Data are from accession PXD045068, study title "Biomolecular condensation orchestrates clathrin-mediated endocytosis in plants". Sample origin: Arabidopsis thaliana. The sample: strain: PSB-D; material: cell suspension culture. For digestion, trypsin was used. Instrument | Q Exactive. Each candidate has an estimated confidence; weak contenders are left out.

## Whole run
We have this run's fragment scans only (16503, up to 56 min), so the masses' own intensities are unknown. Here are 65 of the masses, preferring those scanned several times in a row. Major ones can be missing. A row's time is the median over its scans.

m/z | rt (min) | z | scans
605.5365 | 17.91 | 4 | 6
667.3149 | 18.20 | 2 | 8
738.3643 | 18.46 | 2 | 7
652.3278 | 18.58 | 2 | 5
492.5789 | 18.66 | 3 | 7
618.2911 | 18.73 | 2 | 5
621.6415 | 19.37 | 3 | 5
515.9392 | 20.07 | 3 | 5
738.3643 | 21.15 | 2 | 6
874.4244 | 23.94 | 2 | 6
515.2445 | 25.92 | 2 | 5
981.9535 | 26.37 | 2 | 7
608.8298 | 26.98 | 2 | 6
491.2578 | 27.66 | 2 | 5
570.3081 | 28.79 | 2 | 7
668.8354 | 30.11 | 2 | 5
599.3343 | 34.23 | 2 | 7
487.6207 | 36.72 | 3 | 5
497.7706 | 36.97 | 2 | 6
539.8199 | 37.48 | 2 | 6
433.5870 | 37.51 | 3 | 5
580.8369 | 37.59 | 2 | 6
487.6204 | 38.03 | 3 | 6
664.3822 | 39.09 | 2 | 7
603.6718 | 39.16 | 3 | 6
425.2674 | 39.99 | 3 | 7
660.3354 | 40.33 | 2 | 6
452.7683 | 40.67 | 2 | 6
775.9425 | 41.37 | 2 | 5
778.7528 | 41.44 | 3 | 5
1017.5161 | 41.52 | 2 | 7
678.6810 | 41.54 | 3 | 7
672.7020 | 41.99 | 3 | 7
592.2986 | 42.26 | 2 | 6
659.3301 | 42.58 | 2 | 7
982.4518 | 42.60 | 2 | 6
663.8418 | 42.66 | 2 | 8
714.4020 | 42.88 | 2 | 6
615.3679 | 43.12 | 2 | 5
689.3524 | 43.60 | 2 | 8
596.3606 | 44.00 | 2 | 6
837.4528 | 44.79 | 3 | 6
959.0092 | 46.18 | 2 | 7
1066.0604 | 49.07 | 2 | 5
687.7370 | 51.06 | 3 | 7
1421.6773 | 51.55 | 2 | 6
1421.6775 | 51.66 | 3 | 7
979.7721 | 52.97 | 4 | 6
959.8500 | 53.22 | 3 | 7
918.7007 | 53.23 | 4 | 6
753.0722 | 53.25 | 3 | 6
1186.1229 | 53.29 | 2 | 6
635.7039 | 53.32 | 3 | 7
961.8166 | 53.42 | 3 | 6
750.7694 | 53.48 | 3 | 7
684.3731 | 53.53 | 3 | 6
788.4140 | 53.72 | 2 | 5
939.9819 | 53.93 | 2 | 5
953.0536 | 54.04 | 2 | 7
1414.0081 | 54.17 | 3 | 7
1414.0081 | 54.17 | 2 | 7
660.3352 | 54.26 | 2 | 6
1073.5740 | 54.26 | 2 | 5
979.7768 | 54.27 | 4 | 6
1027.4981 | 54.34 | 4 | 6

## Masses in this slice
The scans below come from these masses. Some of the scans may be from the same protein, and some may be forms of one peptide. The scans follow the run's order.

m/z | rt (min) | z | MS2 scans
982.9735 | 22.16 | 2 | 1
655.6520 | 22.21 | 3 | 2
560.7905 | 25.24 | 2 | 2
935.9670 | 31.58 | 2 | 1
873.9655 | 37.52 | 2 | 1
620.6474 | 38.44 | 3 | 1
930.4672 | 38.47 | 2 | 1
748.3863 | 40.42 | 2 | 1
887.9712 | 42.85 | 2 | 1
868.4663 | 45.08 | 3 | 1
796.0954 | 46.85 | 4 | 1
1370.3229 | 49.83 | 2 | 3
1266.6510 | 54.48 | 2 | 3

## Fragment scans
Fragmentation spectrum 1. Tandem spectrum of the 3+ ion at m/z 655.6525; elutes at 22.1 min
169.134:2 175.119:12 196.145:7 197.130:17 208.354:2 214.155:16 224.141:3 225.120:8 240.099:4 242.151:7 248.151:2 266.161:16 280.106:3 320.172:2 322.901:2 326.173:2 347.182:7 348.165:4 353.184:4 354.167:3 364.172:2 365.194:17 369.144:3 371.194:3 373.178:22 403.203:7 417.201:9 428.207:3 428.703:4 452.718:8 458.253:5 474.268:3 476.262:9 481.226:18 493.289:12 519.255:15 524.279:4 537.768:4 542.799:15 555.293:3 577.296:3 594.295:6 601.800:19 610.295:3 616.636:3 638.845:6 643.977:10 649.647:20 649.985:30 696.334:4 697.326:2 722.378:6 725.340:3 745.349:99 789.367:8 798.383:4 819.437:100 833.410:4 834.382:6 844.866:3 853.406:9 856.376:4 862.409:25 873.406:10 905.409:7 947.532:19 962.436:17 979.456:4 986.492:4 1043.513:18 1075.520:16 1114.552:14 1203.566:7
Identified fragments:
745.349,y6
649.985,precursor-H2O 3+ 13C
862.409,y15 2+
373.178,y6 2+
649.647,precursor-H2O 3+
601.800,b11-H2O 2+
1043.513,y9
481.226,b9-H2O 2+
962.436,b9-NH3
214.155,a2
1075.520,b10-NH3
519.255,y4
1114.552,y10
175.119,y1
873.406,y7
417.201,b7-H2O 2+
853.406,y15-H2O 2+
789.367,y14-NH3 2+
452.718,b8-H2O 2+
242.151,b2
905.409,b8-NH3
834.382,b7-NH3
696.334,b6-H2O
856.376,y7-NH3
537.768,b10-H2O 2+
986.492,y8
979.456,b9
353.184,b3-H2O
224.141,b2-H2O
371.194,b3
725.340,y13-NH3 2+
354.167,b3-NH3
428.207,y7-H2O 2+
364.172,y6-H2O 2+
Call: QIEQQSHAGLQPETQDR
Estimated confidence: high
From: Protein SWOLLEN 1 (SWO1, F4JP43)
Probable second peptide in the scan: LNHKPTAEFVR/2 at m/z 656.36, with b3 365.194, b4 493.289, y7 819.437, y8 947.532

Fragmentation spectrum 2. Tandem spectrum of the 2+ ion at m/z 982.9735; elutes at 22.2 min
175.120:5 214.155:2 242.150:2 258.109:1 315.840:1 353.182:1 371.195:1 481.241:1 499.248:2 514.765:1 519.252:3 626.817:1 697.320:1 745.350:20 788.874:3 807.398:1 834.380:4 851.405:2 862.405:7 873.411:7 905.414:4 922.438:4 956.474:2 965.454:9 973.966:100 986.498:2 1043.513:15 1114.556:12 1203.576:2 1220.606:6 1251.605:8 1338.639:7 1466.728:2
The same neutral mass as scan 1, at another charge and at about the same time. Shared peaks include scan 1's y1, y4, y6, y7, y8, y9, y10 and y15 2+.
Identified fragments:
973.966,precursor-H2O 2+
745.350,y6
1043.513,y9
1114.556,y10
1251.605,y11
873.411,y7
862.405,y15 2+
1338.639,y12
1220.606,b11
175.120,y1
834.380,b7-NH3
922.438,b8
905.414,b8-NH3
788.874,y14-H2O 2+
519.252,y4
1203.576,b11-NH3
214.155,a2
851.405,b7
986.498,y8
499.248,b4
242.150,b2
481.241,b4-H2O
353.182,b3-H2O
697.320,b6-NH3
371.195,b3
258.109,int(EQ)
Call: QIEQQSHAGLQPETQDR
Estimated confidence: high
From: Protein SWOLLEN 1 (SWO1, F4JP43)

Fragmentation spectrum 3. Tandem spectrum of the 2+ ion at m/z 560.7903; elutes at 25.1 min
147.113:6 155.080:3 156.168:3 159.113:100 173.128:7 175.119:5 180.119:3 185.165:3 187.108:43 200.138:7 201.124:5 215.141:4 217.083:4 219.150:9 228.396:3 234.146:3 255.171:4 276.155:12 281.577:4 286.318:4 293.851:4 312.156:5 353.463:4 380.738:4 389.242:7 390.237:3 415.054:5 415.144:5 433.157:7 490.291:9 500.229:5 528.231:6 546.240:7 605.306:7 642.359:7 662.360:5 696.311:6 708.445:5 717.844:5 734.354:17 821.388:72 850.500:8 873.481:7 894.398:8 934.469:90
Identified fragments:
159.113,a2
934.469,y8
821.388,y7
187.108,b2
734.354,y6
276.155,y2
490.291,y4
605.306,y5
173.128,int(LS-CO)
389.242,y3
433.157,int(SEDT)
147.113,y1
201.124,int(LS)
217.083,int(SE)
215.141,int(TI)
Call: SVLSEDTIEK
Estimated confidence: high
From: Protein SWOLLEN 1 (SWO1, F4JP43)

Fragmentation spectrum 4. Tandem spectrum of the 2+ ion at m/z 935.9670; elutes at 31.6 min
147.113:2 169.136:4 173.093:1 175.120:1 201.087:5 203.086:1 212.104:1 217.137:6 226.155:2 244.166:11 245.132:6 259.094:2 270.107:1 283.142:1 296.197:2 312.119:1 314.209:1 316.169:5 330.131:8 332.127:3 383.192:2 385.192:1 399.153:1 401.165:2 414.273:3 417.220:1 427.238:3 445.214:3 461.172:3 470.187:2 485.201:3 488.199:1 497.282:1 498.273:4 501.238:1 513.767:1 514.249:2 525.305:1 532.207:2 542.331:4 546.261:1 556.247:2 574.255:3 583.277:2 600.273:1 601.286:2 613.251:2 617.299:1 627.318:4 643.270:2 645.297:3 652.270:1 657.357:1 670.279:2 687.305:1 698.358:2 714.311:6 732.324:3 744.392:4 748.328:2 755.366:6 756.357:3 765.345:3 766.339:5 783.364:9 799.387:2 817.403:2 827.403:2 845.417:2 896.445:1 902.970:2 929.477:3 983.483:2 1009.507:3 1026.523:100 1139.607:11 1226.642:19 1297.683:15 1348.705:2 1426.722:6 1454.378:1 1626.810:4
Identified fragments:
1026.523,y10
1226.642,y12
1297.683,y13
1139.607,y11
244.166,y2
330.131,int(AEE)
245.132,b2
1426.722,y14
217.137,a2
714.311,b7-H2O
201.087,int(AE)
316.169,b3
1626.810,y16
542.331,y5
744.392,y7
1009.507,y10-NH3
485.201,int(PNASD)
414.273,y4
461.172,int(MAEE)
332.127,int(MAE)
574.255,b5
645.297,b6
445.214,b4
929.477,y9
732.324,b7
259.094,int(EE)
827.403,b8-H2O
845.417,b8
226.155,y2-H2O
556.247,b5-H2O
147.113,y1
401.165,int(AEEA)
312.119,int(AEE-H2O)
513.767,y10 2+
657.357,y6
617.299,a6
525.305,y5-NH3
212.104,int(PN)
283.142,int(PNA)
203.086,int(MA)
546.261,a5
417.220,a4
173.093,int(AE-CO)
Call: LMAEEASLPNASDQGLPK
Estimated confidence: high
From: Protein SWOLLEN 1 (SWO1, F4JP43)

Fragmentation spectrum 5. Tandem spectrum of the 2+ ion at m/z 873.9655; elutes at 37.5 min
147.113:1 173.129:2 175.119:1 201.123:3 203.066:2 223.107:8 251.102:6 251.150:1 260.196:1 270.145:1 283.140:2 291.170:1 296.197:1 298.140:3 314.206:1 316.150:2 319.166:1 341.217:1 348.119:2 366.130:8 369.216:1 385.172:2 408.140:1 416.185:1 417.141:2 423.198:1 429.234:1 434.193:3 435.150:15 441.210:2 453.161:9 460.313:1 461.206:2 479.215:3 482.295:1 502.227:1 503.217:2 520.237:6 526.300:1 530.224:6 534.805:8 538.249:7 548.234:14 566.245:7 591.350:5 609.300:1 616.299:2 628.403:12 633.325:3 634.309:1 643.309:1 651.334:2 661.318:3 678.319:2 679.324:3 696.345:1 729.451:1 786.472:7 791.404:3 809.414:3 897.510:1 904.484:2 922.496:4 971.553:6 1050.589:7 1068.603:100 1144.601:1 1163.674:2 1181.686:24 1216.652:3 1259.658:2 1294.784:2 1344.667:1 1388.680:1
Identified fragments:
1068.603,y11
1181.686,y12
435.150,b4-H2O
548.234,b5-H2O
628.403,y6
453.161,b4
366.130,b3
223.107,a2
534.805,y11 2+
1050.589,y11-H2O
786.472,y8
566.245,b5
538.249,a5
251.102,b2
971.553,y10
591.350,y12 2+
661.318,b6-H2O
201.123,int(SI)
298.140,int(DSI-H2O)
679.324,b6
479.215,int(YDSI)
441.210,int(PGQGT)
1163.674,y12-H2O
316.150,int(DSI)
348.119,b3-H2O
651.334,a6
1294.784,y13
283.140,int(PGQ)
203.066,int(DS)
173.129,int(SI-CO)
260.196,y2
314.206,int(SIL)
147.113,y1
482.295,int(PASIL)
270.145,int(TPA)
296.197,int(SIL-H2O)
460.313,y4
369.216,int(PASI)
429.234,int(DSIL)
729.451,y7
897.510,y9-NH3
Call: SYDSILPGQGTPASILK
Estimated confidence: high
From: Protein SWOLLEN 1 (SWO1, F4JP43)

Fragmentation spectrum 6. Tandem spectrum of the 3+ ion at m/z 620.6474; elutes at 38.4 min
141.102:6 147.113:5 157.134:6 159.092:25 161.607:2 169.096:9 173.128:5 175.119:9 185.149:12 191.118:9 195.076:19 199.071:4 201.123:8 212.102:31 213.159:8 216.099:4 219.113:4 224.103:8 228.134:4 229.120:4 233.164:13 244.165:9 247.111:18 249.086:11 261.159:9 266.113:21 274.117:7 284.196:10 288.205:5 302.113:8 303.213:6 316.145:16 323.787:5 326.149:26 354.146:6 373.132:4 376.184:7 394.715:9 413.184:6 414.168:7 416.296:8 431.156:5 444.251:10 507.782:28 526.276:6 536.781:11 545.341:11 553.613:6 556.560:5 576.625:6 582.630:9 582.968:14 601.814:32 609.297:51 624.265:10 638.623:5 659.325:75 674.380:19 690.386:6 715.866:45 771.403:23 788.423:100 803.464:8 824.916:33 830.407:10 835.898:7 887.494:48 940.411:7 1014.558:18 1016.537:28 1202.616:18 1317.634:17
Identified fragments:
788.423,y6
659.325,y10 2+
887.494,y7
715.866,y11 2+
824.916,y13 2+
601.814,y9 2+
212.102,b2
1016.537,y8
159.092,immonium W
771.403,y6-NH3
266.113,b3-NH3
195.076,b2-NH3
674.380,y5
1202.616,y9
1317.634,y10
582.968,y14 3+ 13C
233.164,int(FL-CO)
545.341,y4
444.251,y7 2+
169.096,int(PA)
582.630,y14 3+
394.715,y6 2+
191.118,int(AF-CO)
261.159,int(FL)
201.123,int(LD-CO)
302.113,int(DW)
416.296,y3
376.184,int(FLD)
274.117,int(DW-CO)
303.213,y2
141.102,int(PA-CO)
413.184,b4-NH3
431.156,int(DWE)
147.113,y1
229.120,int(LD)
219.113,int(AF)
373.132,int(NEE)
Call: NPAFLDWEVNEELRK
Estimated confidence: high
From: Probable mitochondrial-processing peptidase subunit alpha-1, mitochondrial (MPPalpha1, Q9ZU25) (or a close relative)

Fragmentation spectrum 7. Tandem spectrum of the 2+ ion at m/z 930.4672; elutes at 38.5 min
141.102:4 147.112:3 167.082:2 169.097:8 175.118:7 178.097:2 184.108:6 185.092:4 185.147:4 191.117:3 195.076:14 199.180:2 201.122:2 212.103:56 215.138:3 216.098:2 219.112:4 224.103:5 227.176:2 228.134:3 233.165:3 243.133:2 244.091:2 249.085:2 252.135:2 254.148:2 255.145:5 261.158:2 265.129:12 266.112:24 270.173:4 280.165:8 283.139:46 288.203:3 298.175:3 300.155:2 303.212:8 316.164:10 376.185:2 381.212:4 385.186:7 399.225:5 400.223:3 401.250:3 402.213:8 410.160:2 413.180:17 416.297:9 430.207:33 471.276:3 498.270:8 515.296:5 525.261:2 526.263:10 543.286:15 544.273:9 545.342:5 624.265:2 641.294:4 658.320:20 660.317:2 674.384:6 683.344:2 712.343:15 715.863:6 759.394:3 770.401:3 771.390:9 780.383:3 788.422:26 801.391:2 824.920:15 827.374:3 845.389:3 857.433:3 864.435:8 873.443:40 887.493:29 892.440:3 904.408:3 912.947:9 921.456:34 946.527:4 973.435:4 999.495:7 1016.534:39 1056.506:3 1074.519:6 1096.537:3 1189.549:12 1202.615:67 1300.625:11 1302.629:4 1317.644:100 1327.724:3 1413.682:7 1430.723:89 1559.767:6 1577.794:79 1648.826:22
The same neutral mass as scan 6, in a different charge state and at about the same time. Shared peaks include that scan's y5, y6, y7, y8, y9, y10, y11 2+ and y13 2+.
Identified fragments:
1317.644,y10
1430.723,y11
1577.794,y12
1202.615,y9
212.103,b2
283.139,b3
873.443,y14 2+
1016.534,y8
921.456,precursor-H2O 2+
430.207,b4
887.493,y7
788.422,y6
266.112,b3-NH3
1648.826,y13
658.320,b6
413.180,b4-NH3
543.286,b5
824.920,y13 2+
195.076,b2-NH3
265.129,b3-H2O
1300.625,y10-NH3
526.263,b5-NH3
316.164,int(PAF)
544.273,int(PAFLD)
416.297,y3
771.390,y6-NH3
864.435,y14-H2O 2+
303.212,y2
402.213,a4
169.097,int(PA)
1413.682,y11-NH3
999.495,y8-NH3
184.108,a2
1559.767,y12-H2O
715.863,y11 2+
674.384,y5
545.342,y4
515.296,a5
255.145,a3
973.435,b8
219.112,int(AF)
641.294,b6-NH3
141.102,int(PA-CO)
147.112,y1
191.117,int(AF-CO)
827.374,b7-NH3
215.138,int(EL-CO)
233.165,int(FL-CO)
216.098,int(NE-CO)
244.091,int(NE)
376.185,int(FLD)
243.133,int(EL)
261.158,int(FL)
Call: NPAFLDWEVNEELRK
Estimated confidence: high
From: Probable mitochondrial-processing peptidase subunit alpha-1, mitochondrial (MPPalpha1, Q9ZU25) (or a close relative)

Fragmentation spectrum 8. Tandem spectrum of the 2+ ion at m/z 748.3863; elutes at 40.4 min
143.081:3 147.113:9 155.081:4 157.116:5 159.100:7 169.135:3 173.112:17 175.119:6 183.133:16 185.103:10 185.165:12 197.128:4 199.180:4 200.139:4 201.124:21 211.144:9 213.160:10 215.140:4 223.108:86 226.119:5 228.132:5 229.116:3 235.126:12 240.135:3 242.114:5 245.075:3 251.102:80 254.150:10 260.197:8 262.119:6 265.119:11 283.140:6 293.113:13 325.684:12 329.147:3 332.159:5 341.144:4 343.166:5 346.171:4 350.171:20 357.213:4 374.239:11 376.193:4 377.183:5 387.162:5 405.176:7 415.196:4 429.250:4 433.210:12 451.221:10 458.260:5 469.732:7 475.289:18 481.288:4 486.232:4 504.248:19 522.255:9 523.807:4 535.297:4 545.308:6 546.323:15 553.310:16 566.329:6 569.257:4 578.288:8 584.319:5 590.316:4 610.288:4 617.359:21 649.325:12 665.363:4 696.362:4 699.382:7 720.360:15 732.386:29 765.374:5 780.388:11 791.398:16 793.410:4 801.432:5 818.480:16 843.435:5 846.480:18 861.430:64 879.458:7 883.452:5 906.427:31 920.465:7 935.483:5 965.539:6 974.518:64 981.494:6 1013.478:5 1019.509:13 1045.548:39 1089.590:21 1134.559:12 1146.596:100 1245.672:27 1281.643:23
Identified fragments:
1146.596,y11
223.108,a2
251.102,b2
974.518,y9
861.430,y8
1045.548,y10
732.386,y7
1245.672,y12
617.359,y6
201.124,int(VT)
350.171,b3
504.248,b5-H2O
475.289,y4
546.323,y5
433.210,b4-H2O
374.239,y3
451.221,b4
522.255,b5
147.113,y1
260.197,y2
332.159,b3-H2O
228.132,int(NL)
458.260,y4-NH3
696.362,y13-NH3 2+
200.139,int(NL-CO)
357.213,y3-NH3
245.075,int(ED)
143.081,int(AA)
Call: SYVTAIEDAATNLK
Estimated confidence: high
From: Protein SWOLLEN 1 (SWO1, F4JP43)

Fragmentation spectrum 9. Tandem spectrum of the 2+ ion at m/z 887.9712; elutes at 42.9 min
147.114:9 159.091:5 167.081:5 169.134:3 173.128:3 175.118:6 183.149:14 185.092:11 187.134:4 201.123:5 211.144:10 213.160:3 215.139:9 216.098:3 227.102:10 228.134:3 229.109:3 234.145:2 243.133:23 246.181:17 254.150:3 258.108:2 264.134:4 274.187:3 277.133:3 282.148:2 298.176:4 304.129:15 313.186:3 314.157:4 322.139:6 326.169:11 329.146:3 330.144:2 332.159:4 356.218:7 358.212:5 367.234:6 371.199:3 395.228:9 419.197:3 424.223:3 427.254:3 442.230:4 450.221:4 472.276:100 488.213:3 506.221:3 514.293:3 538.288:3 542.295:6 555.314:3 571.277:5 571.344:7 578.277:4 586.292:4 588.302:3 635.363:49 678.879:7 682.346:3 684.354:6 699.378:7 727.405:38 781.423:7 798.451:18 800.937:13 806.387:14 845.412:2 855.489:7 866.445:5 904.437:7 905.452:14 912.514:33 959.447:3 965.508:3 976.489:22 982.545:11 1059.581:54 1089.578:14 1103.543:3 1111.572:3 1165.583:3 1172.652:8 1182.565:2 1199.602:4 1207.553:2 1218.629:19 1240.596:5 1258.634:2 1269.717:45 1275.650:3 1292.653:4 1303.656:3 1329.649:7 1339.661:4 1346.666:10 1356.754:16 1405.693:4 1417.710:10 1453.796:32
Identified fragments:
472.276,y4
1059.581,y10
635.363,y12 2+
1269.717,y12
727.405,y14 2+
912.514,y9
1453.796,y14
246.181,y2
1356.754,y13
304.129,b3-H2O
183.149,int(PI-CO)
800.937,y15 2+
185.092,int(PS)
326.169,int(VPE)
211.144,int(PI)
227.102,int(PE)
395.228,int(PSPI)
147.114,y1
855.489,y8
571.344,y5
678.879,y13 2+
542.295,int(PSPIF)
322.139,b3
358.212,int(PIF)
167.081,int(PS-H2O)
298.176,int(SPI)
332.159,int(SFP)
488.213,b5-H2O
228.134,int(NL)
213.160,int(LV)
1303.656,b13
506.221,b5
845.412,b8-H2O
Call: SSFPSPIFGGNLVPEVK
Estimated confidence: high
From: a variant or close relative of Protein SWOLLEN 1 (SWO1, F4JP43)

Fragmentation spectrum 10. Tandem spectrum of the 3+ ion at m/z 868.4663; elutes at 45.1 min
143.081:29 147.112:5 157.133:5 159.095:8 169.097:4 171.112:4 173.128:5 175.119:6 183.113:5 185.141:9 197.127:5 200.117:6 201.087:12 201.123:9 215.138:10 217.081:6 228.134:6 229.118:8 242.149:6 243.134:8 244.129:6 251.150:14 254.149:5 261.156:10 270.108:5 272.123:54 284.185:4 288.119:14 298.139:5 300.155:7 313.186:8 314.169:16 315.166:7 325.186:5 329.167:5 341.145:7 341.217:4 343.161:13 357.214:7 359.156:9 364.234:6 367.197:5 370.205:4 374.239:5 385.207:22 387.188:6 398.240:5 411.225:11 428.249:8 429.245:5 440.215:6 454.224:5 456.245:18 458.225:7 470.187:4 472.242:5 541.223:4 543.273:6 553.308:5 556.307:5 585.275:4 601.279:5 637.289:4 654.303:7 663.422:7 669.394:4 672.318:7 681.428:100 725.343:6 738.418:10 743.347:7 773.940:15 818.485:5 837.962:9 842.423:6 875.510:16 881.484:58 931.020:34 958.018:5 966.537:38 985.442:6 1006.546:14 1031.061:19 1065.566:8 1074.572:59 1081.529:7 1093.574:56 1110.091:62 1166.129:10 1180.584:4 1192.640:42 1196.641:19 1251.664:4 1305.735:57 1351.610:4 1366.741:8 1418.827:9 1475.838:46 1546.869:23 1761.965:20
Identified fragments:
681.428,y6
1110.091,y22 2+
1074.572,y21 2+
881.484,y17 2+
1305.735,y12
1093.574,y10
272.123,b3
1475.838,y14
1192.640,y11
966.537,y19 2+
931.020,y18 2+
143.081,b2
1546.869,y15
385.207,b4
1761.965,y17
1031.061,y20 2+
456.245,b5
875.510,y8
314.169,int(AEL)
773.940,y15 2+
1006.546,y9
288.119,int(ASE)
201.087,int(AE)
261.156,y2
215.138,int(EL-CO)
738.418,y14 2+
837.962,y16 2+
359.156,int(ASEA)
1418.827,y13
243.134,int(EL)
428.249,a5
1065.566,y21-H2O 2+
672.318,b7
300.155,int(EAV)
357.214,y3-NH3
743.347,b8
654.303,b7-H2O
315.166,int(VSQ)
543.273,b6
242.149,int(AGI)
725.343,b8-H2O
842.423,b9
217.081,int(SE)
387.188,int(SEAV)
228.134,int(LN)
244.129,a3
270.108,int(ASE-H2O)
147.112,y1
374.239,y3
958.018,y19-NH3 2+
367.197,b4-H2O
818.485,y7
370.205,int(QAGI)
171.112,int(AV)
341.217,y6 2+
Call: AAELASEAVSQAGILVSMGHPPLLNK
Estimated confidence: high
From: Protein SWOLLEN 1 (SWO1, F4JP43)

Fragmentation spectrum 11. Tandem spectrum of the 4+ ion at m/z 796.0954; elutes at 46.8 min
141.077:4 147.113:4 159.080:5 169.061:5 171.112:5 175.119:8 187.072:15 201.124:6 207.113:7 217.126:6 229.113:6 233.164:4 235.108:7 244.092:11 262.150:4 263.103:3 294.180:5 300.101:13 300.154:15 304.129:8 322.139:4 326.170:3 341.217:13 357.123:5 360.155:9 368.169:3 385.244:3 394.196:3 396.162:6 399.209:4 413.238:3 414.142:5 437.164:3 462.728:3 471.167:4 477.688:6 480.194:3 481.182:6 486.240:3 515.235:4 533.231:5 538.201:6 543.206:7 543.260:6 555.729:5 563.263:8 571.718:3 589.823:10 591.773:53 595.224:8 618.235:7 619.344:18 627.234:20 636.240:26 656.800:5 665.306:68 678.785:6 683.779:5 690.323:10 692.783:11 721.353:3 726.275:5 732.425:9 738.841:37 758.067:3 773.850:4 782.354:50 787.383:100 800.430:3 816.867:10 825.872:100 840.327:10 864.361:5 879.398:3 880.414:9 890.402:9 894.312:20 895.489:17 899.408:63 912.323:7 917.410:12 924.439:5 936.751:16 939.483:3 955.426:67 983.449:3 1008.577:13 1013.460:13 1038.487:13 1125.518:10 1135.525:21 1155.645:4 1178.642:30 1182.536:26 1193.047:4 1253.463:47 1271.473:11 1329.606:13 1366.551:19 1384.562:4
Identified fragments:
825.872,y16 2+
787.383,y7
665.306,y13 2+
955.426,y29 3+
899.408,y17 2+
591.773,y12 2+
782.354,y15 2+
1253.463,b14-H2O
738.841,y14 2+
1182.536,y12
636.240,b14 2+
1135.525,y21 2+
894.312,b11-H2O
627.234,b14-H2O 2+
1366.551,b15-H2O
187.072,b2
1329.606,y13
1038.487,y10
1013.460,y19 2+
300.101,b3-H2O
917.410,y27 3+
1271.473,b14
692.783,b15 2+
816.867,y16-H2O 2+
1125.518,y11
690.323,y6
890.402,y17-H2O 2+
360.155,int(DPF)
304.129,int(FSS-H2O)
563.263,y11 2+
175.119,y1
235.108,y4-NH3 2+
912.323,b11
543.260,y5
169.061,b2-H2O
414.142,b5-H2O
357.123,b4-H2O
656.800,y13-NH3 2+
924.439,y8
683.779,b15-H2O 2+
322.139,int(FSS)
262.150,y2
1384.562,b15
1193.047,y22 2+
471.167,b6-H2O
773.850,y15-NH3 2+
399.209,y3
394.196,y7 2+
879.398,y25 3+
486.240,y4
263.103,int(FD)
462.728,y8 2+
Call: EGMGGGGGGHDPFDIFSSFFGSGGHPFGSHSR
Estimated confidence: high
From: Chaperone protein dnaJ 2 (ATJ2, P42825)

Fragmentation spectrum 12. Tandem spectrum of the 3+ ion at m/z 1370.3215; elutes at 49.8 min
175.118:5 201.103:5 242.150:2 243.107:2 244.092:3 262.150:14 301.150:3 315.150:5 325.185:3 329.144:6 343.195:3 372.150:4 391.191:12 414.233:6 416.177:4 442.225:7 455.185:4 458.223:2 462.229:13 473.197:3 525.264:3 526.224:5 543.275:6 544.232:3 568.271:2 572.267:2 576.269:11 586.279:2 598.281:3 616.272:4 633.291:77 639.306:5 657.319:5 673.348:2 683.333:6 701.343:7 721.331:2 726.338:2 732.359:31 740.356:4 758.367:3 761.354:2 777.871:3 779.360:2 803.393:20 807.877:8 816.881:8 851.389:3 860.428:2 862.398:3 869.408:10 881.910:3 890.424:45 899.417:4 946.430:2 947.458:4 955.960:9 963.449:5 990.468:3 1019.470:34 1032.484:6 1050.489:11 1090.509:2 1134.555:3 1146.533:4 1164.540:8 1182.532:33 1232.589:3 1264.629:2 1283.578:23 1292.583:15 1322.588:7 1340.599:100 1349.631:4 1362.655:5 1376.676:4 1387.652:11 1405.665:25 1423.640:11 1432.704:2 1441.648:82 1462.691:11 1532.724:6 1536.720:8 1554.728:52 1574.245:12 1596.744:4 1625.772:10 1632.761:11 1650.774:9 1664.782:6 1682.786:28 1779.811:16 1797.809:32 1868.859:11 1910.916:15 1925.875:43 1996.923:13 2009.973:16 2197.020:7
Identified fragments: no assignments
Call: no peptide assigned

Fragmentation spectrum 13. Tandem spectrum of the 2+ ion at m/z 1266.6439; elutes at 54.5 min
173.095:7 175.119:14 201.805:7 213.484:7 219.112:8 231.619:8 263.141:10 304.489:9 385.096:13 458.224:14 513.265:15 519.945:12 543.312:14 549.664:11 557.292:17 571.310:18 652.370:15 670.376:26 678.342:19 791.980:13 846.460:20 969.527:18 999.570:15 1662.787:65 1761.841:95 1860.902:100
Identified fragments: no assignments
Call: unknown

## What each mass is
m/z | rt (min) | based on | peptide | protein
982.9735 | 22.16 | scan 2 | QIEQQSHAGLQPETQDR | SWO1
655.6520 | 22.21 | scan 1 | QIEQQSHAGLQPETQDR | SWO1
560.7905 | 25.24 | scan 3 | SVLSEDTIEK | SWO1
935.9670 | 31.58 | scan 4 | LMAEEASLPNASDQGLPK | SWO1
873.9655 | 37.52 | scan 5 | SYDSILPGQGTPASILK | SWO1
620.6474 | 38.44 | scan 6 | NPAFLDWEVNEELRK | MPPalpha1 (or a close relative)
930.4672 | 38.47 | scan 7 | NPAFLDWEVNEELRK | MPPalpha1 (or a close relative)
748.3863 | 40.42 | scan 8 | SYVTAIEDAATNLK | SWO1
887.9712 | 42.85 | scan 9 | SSFPSPIFGGNLVPEVK | a variant or close relative of SWO1
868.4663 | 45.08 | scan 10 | AAELASEAVSQAGILVSMGHPPLLNK | SWO1
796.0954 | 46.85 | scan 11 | EGMGGGGGGHDPFDIFSSFFGSGGHPFGSHSR | ATJ2
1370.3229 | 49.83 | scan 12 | unassigned | -
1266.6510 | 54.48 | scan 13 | unassigned | -

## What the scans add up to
- Scans 1, 2, 3, 4, 5, 8, 9 and 10: 7 peptides of Protein SWOLLEN 1 (SWO1, F4JP43) or of its close relatives.